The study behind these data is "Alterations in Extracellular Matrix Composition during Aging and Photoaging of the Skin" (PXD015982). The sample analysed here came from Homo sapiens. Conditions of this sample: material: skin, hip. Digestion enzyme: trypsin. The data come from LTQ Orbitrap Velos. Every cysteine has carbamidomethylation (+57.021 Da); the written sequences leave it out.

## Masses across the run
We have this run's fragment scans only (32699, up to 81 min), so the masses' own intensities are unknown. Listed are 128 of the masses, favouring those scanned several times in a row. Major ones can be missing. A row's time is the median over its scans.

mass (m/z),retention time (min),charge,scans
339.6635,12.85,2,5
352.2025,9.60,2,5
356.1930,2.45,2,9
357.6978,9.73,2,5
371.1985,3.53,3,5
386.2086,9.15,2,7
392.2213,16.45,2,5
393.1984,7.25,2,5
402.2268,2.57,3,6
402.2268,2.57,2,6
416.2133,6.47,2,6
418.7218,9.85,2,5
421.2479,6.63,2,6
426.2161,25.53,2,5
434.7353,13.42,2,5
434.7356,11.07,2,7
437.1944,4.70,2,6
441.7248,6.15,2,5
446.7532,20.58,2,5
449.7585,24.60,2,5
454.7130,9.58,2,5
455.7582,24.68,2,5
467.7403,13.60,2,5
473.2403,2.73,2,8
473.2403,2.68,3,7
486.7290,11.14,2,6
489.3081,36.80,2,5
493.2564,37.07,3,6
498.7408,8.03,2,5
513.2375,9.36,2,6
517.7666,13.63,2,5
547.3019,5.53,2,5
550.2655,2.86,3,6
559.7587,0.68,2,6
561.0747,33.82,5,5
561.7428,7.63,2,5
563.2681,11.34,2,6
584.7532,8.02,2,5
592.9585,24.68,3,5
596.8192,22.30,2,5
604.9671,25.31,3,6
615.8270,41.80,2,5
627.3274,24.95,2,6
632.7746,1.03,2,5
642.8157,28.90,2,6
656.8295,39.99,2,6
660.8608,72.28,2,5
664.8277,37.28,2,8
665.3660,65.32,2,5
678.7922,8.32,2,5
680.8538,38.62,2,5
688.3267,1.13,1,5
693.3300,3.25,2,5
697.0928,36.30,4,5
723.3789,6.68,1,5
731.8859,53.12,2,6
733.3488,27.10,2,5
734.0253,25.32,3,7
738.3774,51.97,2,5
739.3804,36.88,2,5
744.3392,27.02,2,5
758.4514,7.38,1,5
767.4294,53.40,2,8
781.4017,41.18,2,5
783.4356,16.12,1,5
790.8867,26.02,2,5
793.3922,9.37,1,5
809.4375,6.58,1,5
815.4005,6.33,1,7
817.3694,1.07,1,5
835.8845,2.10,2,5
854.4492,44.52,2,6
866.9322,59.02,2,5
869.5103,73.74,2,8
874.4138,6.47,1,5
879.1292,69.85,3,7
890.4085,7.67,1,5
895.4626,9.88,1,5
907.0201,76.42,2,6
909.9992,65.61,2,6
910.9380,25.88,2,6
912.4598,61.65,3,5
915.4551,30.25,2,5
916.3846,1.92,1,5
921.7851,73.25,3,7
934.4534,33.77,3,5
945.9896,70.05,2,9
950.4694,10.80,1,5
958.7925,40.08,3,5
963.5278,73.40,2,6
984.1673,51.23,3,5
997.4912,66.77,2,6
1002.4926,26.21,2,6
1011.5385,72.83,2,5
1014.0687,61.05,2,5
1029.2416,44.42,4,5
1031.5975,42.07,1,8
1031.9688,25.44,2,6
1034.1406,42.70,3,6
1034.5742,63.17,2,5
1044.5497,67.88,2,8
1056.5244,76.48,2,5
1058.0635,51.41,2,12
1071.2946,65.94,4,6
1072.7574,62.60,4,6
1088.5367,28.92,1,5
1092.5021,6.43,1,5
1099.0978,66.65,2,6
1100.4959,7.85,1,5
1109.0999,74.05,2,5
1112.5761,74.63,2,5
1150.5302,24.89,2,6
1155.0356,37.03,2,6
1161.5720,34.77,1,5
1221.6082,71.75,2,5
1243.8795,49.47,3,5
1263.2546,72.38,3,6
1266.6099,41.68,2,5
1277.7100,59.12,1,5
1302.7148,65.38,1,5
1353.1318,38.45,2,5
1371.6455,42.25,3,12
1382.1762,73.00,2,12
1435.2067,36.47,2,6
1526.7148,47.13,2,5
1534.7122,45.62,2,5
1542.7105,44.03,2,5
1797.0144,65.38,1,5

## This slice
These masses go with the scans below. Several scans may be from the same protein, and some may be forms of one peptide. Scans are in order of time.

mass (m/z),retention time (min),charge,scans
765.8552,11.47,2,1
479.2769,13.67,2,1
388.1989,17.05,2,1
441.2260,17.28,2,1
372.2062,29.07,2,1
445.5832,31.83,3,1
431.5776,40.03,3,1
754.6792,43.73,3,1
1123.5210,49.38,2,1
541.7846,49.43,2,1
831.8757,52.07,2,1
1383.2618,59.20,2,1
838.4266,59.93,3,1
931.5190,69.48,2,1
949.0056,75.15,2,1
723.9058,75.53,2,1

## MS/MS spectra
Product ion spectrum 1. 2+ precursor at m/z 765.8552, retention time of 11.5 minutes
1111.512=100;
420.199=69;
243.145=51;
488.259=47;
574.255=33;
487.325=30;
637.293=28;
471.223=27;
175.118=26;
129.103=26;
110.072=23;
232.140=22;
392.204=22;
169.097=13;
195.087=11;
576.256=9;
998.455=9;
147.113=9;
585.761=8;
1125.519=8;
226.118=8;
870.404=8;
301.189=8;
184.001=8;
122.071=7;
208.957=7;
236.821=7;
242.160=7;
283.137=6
Candidate: GPAGHP[+15.9949]GPP[+15.9949]GADGAQGR
P(correct): 0.70
Not ruled out: none
Protein: Collagen alpha-3(V) chain (COL5A3, P25940), if the peptide is right
What each peak is: y1 at 175.12 | y2 at 232.14 | y5 at 488.26 | y10^2 at 471.22 | y11 at 998.46 | y12 at 1111.51 | b3 at 226.12 | b4 at 283.14 | b5 at 420.20 | a5 at 392.20 | PA internal at 169.10 | GH internal at 195.09 | imm. H at 110.07

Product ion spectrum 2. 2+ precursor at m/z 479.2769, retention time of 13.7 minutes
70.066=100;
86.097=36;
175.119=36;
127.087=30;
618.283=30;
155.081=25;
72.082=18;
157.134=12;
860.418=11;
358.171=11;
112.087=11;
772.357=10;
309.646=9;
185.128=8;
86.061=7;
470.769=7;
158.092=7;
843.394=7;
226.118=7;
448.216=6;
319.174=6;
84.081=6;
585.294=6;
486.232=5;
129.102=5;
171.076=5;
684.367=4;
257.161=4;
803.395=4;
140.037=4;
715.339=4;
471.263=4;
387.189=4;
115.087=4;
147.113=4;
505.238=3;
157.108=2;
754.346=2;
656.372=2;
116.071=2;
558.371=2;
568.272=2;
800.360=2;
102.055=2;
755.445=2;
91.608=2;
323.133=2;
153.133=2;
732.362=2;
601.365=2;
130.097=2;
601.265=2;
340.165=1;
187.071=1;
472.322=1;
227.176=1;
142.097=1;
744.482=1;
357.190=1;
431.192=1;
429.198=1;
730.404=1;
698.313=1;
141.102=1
Candidate: RAEEVVVR
P(correct): 0.99
Not ruled out: none
Protein: Integrin beta-4 (ITGB4, P16144)
What each peak is: y1 at 175.12 | y4 at 472.32 | y5 at 601.37 | y6 at 730.40 | b3 at 357.19 | b4 at 486.23 | b5 at 585.29 | b6 at 684.37 | y1-18 at 157.11 | y1-17 at 158.09 | y2-17 at 257.16 | b3-17 at 340.17 | b5-17 at 568.27 | a6 at 656.37 | precursor-17^2 at 470.77 | imm. V at 72.08 | imm. E at 102.06 | imm. R-17 at 112.09

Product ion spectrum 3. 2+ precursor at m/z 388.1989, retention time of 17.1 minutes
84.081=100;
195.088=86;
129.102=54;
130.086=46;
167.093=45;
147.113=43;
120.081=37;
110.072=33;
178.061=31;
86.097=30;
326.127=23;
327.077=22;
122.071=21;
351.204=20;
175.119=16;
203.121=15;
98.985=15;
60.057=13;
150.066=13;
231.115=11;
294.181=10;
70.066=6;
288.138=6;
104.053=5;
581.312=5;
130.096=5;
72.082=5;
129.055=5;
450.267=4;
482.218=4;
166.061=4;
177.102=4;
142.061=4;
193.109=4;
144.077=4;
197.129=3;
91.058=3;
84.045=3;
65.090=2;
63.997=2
Candidate: GHMVGFK
P(correct): 0.99
Not ruled out: none
Protein: Integrin beta-4 (ITGB4, P16144)
What each peak is: y1 at 147.11 | y2 at 294.18 | y3 at 351.20 | y4 at 450.27 | y5 at 581.31 | b2 at 195.09 | b3 at 326.13 | b5 at 482.22 | y1-18 at 129.10 | y1-17 at 130.09 | a2 at 167.09 | MV-28 internal at 203.12 | MV internal at 231.12 | MVG internal at 288.14 | imm. V at 72.08 | imm. K-17 at 84.08 | imm. M at 104.05 | imm. H at 110.07 | imm. F at 120.08

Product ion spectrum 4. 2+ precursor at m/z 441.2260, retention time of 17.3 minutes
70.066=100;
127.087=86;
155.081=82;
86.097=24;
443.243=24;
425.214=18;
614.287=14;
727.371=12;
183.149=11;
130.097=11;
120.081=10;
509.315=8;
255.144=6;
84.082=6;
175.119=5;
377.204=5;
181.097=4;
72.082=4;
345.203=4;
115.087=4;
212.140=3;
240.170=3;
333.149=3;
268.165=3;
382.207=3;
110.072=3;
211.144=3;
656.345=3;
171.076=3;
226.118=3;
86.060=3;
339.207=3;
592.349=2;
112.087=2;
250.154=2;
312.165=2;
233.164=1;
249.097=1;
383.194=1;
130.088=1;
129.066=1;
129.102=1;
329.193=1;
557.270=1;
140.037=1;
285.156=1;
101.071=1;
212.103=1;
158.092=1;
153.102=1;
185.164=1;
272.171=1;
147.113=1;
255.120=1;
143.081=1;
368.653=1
Candidate: GPLGDP[+15.9949]GPR
P(correct): 0.65
Not ruled out: none
Protein: Collagen alpha-1(VII) chain (COL7A1, Q02388), if the peptide is right
What each peak is: y1 at 175.12 | y2 at 272.17 | y3 at 329.19 | y5 at 557.27 | y6 at 614.29 | y7 at 727.37 | b2 at 155.08 | b3 at 268.17 | y1-17 at 158.09 | y2-17 at 255.14 | y3-17 at 312.17 | y4-17 at 425.21 | b3-18 at 250.15 | a2 at 127.09 | a3 at 240.17 | P[+15.9949]G-28 internal at 143.08 | P[+15.9949]G internal at 171.08 | PL-28 internal at 183.15 | PL internal at 211.14 | PLGD internal at 383.19 | imm. P at 70.07 | imm. L/I at 86.10 | imm. R-17 at 112.09

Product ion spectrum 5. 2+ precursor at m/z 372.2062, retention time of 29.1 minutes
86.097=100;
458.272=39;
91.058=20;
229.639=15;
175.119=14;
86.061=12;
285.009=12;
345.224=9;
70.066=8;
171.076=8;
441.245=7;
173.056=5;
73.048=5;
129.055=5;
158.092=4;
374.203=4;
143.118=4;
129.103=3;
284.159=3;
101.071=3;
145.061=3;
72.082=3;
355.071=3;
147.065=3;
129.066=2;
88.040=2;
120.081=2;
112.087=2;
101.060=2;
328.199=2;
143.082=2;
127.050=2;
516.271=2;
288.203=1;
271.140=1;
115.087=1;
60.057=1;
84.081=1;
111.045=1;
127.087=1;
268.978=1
Candidate: DGLP[+15.9949]GLR
P(correct): 0.90
Not ruled out: none
Protein: Collagen alpha-1(VII) chain (COL7A1, Q02388)
What each peak is: y1 at 175.12 | y2 at 288.20 | y3 at 345.22 | y4 at 458.27 | y4^2 at 229.64 | b2 at 173.06 | y1-17 at 158.09 | y3-17 at 328.20 | y4-17 at 441.25 | a1 at 88.04 | a2 at 145.06 | P[+15.9949]G-28 internal at 143.08 | P[+15.9949]G internal at 171.08 | GLP[+15.9949] internal at 284.16 | imm. P at 70.07 | imm. L/I at 86.10 | imm. R-17 at 112.09

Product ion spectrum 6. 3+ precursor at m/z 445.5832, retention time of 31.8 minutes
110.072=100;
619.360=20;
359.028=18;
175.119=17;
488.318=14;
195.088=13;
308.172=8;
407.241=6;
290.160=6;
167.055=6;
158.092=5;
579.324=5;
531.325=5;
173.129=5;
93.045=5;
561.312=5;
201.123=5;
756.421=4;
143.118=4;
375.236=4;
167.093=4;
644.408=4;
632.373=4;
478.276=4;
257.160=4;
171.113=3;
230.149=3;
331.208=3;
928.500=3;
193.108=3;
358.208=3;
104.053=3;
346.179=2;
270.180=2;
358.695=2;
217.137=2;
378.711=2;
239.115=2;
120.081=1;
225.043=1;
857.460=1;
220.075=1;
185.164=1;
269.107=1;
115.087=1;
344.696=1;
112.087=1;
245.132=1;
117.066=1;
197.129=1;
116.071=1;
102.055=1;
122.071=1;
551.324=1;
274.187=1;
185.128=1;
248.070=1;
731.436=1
Candidate: HGLVATHMLTVR
P(correct): 0.99
Not ruled out: none
Protein: Desmocollin-1 (DSC1, Q08554)
What each peak is: y1 at 175.12 | y2 at 274.19 | y3 at 375.24 | y4 at 488.32 | y5 at 619.36 | y6 at 756.42 | y6^2 at 378.71 | y7 at 857.46 | y8 at 928.50 | b2 at 195.09 | b3 at 308.17 | b4 at 407.24 | b5 at 478.28 | b6 at 579.32 | b6^2 at 290.16 | b7^2 at 358.70 | y1-17 at 158.09 | y2-17 at 257.16 | y3-17 at 358.21 | b6-18 at 561.31 | a2 at 167.09 | GL-28 internal at 143.12 | GL internal at 171.11 | TV-28 internal at 173.13 | TV internal at 201.12 | ML-28 internal at 217.14 | TH internal at 239.12 | ML internal at 245.13 | HM internal at 269.11 | GLV internal at 270.18 | MLT internal at 346.18 | imm. M at 104.05 | imm. H at 110.07 | imm. R-17 at 112.09

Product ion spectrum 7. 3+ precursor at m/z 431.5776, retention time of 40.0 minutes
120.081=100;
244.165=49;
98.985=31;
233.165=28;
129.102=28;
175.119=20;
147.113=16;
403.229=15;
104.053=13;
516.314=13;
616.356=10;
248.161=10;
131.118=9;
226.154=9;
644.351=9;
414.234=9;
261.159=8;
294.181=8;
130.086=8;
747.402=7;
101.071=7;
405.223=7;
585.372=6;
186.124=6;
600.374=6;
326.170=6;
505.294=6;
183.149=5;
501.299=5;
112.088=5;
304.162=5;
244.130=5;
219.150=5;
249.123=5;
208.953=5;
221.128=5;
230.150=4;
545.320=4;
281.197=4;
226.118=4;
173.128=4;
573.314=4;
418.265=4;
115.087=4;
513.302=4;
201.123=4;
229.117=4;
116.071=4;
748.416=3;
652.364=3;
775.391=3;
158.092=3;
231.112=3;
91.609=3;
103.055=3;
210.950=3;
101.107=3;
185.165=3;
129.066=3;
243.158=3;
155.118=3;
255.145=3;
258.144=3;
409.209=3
Candidate: GKLDVQFSGLTK
P(correct): 0.99
Not ruled out: none
Protein: Filamin-A (FLNA, P21333)
What each peak is: y1 at 147.11 | y2 at 248.16 | y4 at 418.27 | y5 at 505.29 | y6 at 652.36 | b2 at 186.12 | b4 at 414.23 | b5 at 513.30 | y1-18 at 129.10 | y1-17 at 130.09 | y2-18 at 230.15 | y2-17^2 at 116.07 | y4-17^2 at 201.12 | b3-18 at 281.20 | SGL internal at 258.14 | imm. Q at 101.07 | imm. K at 101.11 | imm. F at 120.08
Further peaks fit a co-eluting peptide: TFRPAAMLVER/3 at m/z 430.90, with y1 at 175.12 | b2 at 249.12 | y2 at 304.16 | y3 at 403.23 | b3 at 405.22 | y4 at 516.31 | b5 at 573.31 | b6 at 644.35 | b7 at 775.39

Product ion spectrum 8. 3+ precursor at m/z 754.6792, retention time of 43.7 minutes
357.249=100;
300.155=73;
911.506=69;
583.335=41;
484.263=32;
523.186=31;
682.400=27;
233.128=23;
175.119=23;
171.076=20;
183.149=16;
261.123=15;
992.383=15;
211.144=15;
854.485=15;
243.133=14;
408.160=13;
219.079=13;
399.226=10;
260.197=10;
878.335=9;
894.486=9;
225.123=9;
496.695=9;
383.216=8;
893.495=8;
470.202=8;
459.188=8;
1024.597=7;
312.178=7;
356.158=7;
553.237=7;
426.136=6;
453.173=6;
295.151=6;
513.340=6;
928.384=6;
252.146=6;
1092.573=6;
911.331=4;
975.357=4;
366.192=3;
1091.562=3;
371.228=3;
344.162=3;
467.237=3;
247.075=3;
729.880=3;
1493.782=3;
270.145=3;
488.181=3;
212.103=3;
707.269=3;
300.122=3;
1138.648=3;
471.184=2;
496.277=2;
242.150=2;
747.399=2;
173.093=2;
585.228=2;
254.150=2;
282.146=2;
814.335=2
Candidate: DMPYM[+15.9949]DPSGNNLGTAVVTAHR
P(correct): 0.75
Not ruled out: DM[+15.9949]PYMDPSGNNLGTAVVTAHR - 0.25
These differ only in where the modification sits.
Protein: Collagen alpha-1(VII) chain (COL7A1, Q02388)
What each peak is (top candidate): y1 at 175.12 | y2 at 312.18 | y3 at 383.22 | y4 at 484.26 | y5 at 583.34 | y6 at 682.40 | y8 at 854.49 | y9 at 911.51 | y10 at 1024.60 | y15 at 1493.78 | y15^2 at 747.40 | b2 at 247.08 | y2-17 at 295.15 | y3-17 at 366.19 | y4-17 at 467.24 | y9-18 at 893.50 | y9-17 at 894.49 | a2 at 219.08 | PSGN internal at 356.16 | TAVV internal at 371.23 | PYM[+15.9949] internal at 408.16 | YM[+15.9949]D internal at 426.14 | PSGNN internal at 470.20 | PYM[+15.9949]D internal at 523.19 | PYM[+15.9949]DPS internal at 707.27

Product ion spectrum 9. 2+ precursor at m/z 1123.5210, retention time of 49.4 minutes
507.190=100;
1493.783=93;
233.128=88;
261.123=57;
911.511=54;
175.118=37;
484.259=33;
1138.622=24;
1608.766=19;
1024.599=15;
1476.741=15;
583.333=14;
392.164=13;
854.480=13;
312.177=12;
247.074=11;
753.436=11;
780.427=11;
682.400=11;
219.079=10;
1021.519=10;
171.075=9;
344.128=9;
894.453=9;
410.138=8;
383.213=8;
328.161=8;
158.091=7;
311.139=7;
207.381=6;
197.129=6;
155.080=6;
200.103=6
Candidate: DMPYMDPSGNNLGTAVVTAHR
P(correct): 0.99
Not ruled out: none
Protein: Collagen alpha-1(VII) chain (COL7A1, Q02388)
What each peak is: y1 at 175.12 | y2 at 312.18 | y3 at 383.21 | y4 at 484.26 | y5 at 583.33 | y6 at 682.40 | y7 at 753.44 | y8 at 854.48 | y9 at 911.51 | y10 at 1024.60 | y11 at 1138.62 | y15 at 1493.78 | b2 at 247.07 | b3 at 344.13 | b4 at 507.19 | y1-17 at 158.09 | y15-17 at 1476.74 | a2 at 219.08 | PY-28 internal at 233.13 | PY internal at 261.12 | MPY internal at 392.16 | YMD internal at 410.14

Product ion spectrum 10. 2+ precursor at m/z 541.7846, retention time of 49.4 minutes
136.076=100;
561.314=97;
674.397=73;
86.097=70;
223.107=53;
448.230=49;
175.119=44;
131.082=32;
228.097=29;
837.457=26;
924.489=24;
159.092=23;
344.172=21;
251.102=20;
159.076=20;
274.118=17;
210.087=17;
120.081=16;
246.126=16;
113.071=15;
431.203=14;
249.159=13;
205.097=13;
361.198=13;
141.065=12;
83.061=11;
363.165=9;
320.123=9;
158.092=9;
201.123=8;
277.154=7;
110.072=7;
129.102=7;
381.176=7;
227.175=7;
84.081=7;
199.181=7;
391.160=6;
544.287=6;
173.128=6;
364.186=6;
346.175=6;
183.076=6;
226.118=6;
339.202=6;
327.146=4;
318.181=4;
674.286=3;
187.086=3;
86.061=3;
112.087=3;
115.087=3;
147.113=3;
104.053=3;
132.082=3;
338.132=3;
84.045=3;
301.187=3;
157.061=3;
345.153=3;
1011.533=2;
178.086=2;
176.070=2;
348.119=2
Candidate: ASSYILSWR
P(correct): 0.99
Not ruled out: none
Protein: Collagen alpha-1(VII) chain (COL7A1, Q02388)
What each peak is: y1 at 175.12 | y2 at 361.20 | y3 at 448.23 | y4 at 561.31 | y5 at 674.40 | y6 at 837.46 | y7 at 924.49 | y8 at 1011.53 | b2 at 159.08 | y1-17 at 158.09 | y2-17 at 344.17 | y3-17 at 431.20 | y4-17 at 544.29 | b2-18 at 141.07 | b3-18 at 228.10 | b4-18 at 391.16 | a2 at 131.08 | LS-28 internal at 173.13 | IL-28 internal at 199.18 | LS internal at 201.12 | SY-28 internal at 223.11 | IL internal at 227.18 | SW-28 internal at 246.13 | YI-28 internal at 249.16 | SY internal at 251.10 | SW internal at 274.12 | YI internal at 277.15 | SSY-18 internal at 320.12 | SSY internal at 338.13 | SYI-18 internal at 346.18 | SYI internal at 364.19 | imm. L/I at 86.10 | imm. R-17 at 112.09 | imm. Y at 136.08 | imm. W at 159.09

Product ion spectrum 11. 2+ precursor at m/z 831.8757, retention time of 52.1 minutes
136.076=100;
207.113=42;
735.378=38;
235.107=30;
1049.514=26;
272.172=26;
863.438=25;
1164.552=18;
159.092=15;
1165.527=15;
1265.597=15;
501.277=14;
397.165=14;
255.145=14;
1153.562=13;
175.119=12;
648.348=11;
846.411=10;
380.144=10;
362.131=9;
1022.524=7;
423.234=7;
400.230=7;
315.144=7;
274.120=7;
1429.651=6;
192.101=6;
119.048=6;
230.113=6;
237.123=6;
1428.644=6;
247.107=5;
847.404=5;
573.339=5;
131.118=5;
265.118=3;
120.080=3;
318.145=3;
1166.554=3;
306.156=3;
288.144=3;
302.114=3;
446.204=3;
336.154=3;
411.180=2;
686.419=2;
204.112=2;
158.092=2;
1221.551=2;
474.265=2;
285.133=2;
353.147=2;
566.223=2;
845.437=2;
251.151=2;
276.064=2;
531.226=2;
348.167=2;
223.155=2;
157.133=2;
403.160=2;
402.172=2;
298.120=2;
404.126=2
Candidate: YAYTDWQSFTQPR
P(correct): 0.90
Not ruled out: none
Protein: Desmocollin-1 (DSC1, Q08554)
What each peak is: y1 at 175.12 | y2 at 272.17 | y3 at 400.23 | y4 at 501.28 | y5 at 648.35 | y6 at 735.38 | y7 at 863.44 | y8 at 1049.51 | y9 at 1164.55 | y10 at 1265.60 | y11 at 1428.64 | b2 at 235.11 | y1-17 at 158.09 | y2-17 at 255.15 | y7-17 at 846.41 | a2 at 207.11 | TQ internal at 230.11 | YT-28 internal at 237.12 | YT-18 internal at 247.11 | YT internal at 265.12 | DW-28 internal at 274.12 | DW internal at 302.11 | WQ internal at 315.14 | AYT-18 internal at 318.15 | AYT internal at 336.15 | YTD-18 internal at 362.13 | YTD internal at 380.14 | TDW internal at 403.16 | YTDW internal at 566.22 | imm. F at 120.08 | imm. Y at 136.08 | imm. W at 159.09 | y11 iso1 at 1429.65

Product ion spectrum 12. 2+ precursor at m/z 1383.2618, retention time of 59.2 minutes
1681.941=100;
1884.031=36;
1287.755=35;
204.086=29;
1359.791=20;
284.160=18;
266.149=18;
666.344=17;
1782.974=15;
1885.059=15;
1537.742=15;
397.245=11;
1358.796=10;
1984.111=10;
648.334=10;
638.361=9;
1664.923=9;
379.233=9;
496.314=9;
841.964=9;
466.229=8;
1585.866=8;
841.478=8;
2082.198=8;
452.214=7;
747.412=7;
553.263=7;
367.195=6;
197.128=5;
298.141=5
Candidate: EGTPVSIVVTTPPEAPPALGTLHVVQR
P(correct): 0.90
Not ruled out: none
Protein: Collagen alpha-1(VII) chain (COL7A1, Q02388)
What each peak is: y5 at 638.36 | y12 at 1287.76 | y13 at 1358.80 | y16 at 1681.94 | y16^2 at 841.48 | y17 at 1782.97 | y18 at 1884.03 | y20 at 2082.20 | y16-17 at 1664.92 | b5-18 at 466.23 | b6-18 at 553.26 | b7-18 at 666.34 | PV internal at 197.13 | APP internal at 266.15 | PVS internal at 284.16 | PEA internal at 298.14 | PPAL internal at 379.23 | PVSI internal at 397.25 | PVSIV internal at 496.31

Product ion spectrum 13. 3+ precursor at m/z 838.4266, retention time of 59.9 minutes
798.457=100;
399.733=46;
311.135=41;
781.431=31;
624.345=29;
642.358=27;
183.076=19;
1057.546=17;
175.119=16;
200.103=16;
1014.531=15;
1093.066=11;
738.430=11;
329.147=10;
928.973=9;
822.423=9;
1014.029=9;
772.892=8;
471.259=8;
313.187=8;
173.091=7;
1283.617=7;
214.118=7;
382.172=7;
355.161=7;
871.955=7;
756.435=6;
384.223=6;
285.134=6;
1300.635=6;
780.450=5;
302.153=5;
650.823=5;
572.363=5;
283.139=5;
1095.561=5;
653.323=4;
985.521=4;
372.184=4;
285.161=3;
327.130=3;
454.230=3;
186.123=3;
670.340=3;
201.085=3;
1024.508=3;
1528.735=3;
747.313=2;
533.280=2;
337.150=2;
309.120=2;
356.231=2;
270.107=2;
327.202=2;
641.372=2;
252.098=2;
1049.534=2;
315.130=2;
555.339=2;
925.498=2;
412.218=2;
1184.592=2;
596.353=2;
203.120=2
Candidate: EAQASGLNVVMLGMAGADPEQLRR
P(correct): 0.99
Not ruled out: none
Protein: Collagen alpha-1(VII) chain (COL7A1, Q02388)
What each peak is: y1 at 175.12 | y4 at 572.36 | y6 at 798.46 | y6^2 at 399.73 | y12 at 1300.64 | y12^2 at 650.82 | y14^2 at 772.89 | y15^2 at 822.42 | y16^2 at 871.96 | y17^2 at 928.97 | y18^2 at 985.52 | y19^2 at 1014.03 | y20^2 at 1057.55 | y21^2 at 1093.07 | b2 at 201.09 | b3 at 329.15 | y4-17 at 555.34 | y6-18 at 780.45 | y6-17 at 781.43 | y9-17 at 1024.51 | y10-17 at 1095.56 | y12-17 at 1283.62 | b2-18 at 183.08 | b3-18 at 311.14 | b4-18 at 382.17 | a2 at 173.09 | NV-28 internal at 186.12 | AQ internal at 200.10 | NV internal at 214.12 | MLG internal at 302.15 | NVV internal at 313.19 | AGAD internal at 315.13 | LNV internal at 327.20 | PEQ-18 internal at 337.15 | PEQ internal at 355.16 | GLNV internal at 384.22 | PEQLR internal at 624.35 | y19^2 iso1 at 1014.53

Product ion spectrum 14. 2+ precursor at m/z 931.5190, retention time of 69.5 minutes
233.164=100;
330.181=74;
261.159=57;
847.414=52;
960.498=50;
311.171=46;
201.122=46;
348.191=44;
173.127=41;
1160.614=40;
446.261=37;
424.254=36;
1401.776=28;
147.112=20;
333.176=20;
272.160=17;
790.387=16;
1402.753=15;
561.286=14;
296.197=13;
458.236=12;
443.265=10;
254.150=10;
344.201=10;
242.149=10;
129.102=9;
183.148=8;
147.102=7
Candidate: FISIAGLTVLGTQDLGEK
P(correct): 0.99
Not ruled out: none
Protein: Collagen alpha-3(V) chain (COL5A3, P25940)
What each peak is: y1 at 147.11 | y3 at 333.18 | y4 at 446.26 | y5 at 561.29 | y7 at 790.39 | y8 at 847.41 | y9 at 960.50 | y11 at 1160.61 | b2 at 261.16 | b3 at 348.19 | y1-18 at 129.10 | b3-18 at 330.18 | b4-18 at 443.27 | a2 at 233.16 | IS-28 internal at 173.13 | IS internal at 201.12 | IAG internal at 242.15 | SIA-18 internal at 254.15 | SIA internal at 272.16

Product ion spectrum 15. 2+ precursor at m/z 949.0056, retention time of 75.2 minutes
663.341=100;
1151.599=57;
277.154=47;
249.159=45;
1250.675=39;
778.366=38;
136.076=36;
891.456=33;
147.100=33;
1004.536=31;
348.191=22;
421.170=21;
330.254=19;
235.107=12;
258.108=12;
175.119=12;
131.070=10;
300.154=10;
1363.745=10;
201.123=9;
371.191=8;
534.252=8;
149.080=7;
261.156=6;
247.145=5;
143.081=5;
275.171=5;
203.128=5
Candidate: LYAADIVFLLDGSSSIGR
P(correct): 0.99
Not ruled out: none
Protein: Collagen alpha-1(VII) chain (COL7A1, Q02388)
What each peak is: y1 at 175.12 | y7 at 663.34 | y8 at 778.37 | y9 at 891.46 | y10 at 1004.54 | y11 at 1151.60 | y12 at 1250.68 | y13 at 1363.75 | b2 at 277.15 | b3 at 348.19 | b5 at 534.25 | a2 at 249.16 | AA internal at 143.08 | SI internal at 201.12 | YA internal at 235.11 | VF internal at 247.15 | AAD internal at 258.11 | ADI internal at 300.15 | AADI internal at 371.19 | YAAD internal at 421.17 | imm. Y at 136.08

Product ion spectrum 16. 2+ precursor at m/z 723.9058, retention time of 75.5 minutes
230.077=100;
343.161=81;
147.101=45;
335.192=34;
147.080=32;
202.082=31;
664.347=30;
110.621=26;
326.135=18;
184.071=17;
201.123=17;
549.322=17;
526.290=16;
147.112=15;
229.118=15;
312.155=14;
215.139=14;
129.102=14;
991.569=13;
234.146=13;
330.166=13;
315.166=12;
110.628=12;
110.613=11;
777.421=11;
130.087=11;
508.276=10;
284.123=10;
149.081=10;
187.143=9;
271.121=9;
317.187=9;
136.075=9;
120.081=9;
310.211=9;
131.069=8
Candidate: NDLLTILDTLTSK
P(correct): 0.99
Not ruled out: none
Protein: Laminin subunit beta-4 (LAMB4, A4D0S4)
What each peak is: y1 at 147.11 | y2 at 234.15 | y3 at 335.19 | y5 at 549.32 | y6 at 664.35 | y7 at 777.42 | y9 at 991.57 | b2 at 230.08 | b3 at 343.16 | y1-18 at 129.10 | y1-17 at 130.09 | y3-18 at 317.19 | b3-17 at 326.14 | a2 at 202.08 | a3 at 315.17 | LT-28 internal at 187.14 | DL-28 internal at 201.12 | LT internal at 215.14 | DL internal at 229.12 | LDT-18 internal at 312.16 | LDT internal at 330.17

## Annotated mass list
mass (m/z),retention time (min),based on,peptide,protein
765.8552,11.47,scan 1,GPAGHP[+15.9949]GPP[+15.9949]GADGAQGR (uncertain),"COL5A3, if the peptide is right"
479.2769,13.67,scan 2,RAEEVVVR,ITGB4
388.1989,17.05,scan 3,GHMVGFK,ITGB4
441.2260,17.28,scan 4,GPLGDP[+15.9949]GPR (uncertain),"COL7A1, if the peptide is right"
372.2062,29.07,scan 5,DGLP[+15.9949]GLR,COL7A1
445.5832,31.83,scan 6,HGLVATHMLTVR,DSC1
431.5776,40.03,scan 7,GKLDVQFSGLTK,FLNA
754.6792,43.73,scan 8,DMPYM[+15.9949]DPSGNNLGTAVVTAHR (site uncertain),COL7A1
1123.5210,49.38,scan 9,DMPYMDPSGNNLGTAVVTAHR,COL7A1
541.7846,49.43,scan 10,ASSYILSWR,COL7A1
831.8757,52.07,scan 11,YAYTDWQSFTQPR,DSC1
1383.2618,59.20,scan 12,EGTPVSIVVTTPPEAPPALGTLHVVQR,COL7A1
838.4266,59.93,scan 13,EAQASGLNVVMLGMAGADPEQLRR,COL7A1
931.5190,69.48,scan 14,FISIAGLTVLGTQDLGEK,COL5A3
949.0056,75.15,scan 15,LYAADIVFLLDGSSSIGR,COL7A1
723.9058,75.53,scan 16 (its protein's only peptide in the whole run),NDLLTILDTLTSK,LAMB4 (rests on one peptide)

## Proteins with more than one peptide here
- Scans 2 and 3: 2 peptides of Integrin beta-4 (ITGB4, P16144). These scans cover residues 663-670 and 752-758 of its 1822 residues.
- Scans 5, 8, 9, 10, 12, 13 and 15: 6 peptides of Collagen alpha-1(VII) chain (COL7A1, Q02388). These scans cover residues 34-51, 852-878, 982-990, 1123-1143, 1179-1202 and 1808-1814 of its 2944 residues. Scan 4 may belong here too.
- Scans 6 and 11: 2 peptides of Desmocollin-1 (DSC1, Q08554). These scans cover residues 652-663 and 814-826 of its 894 residues.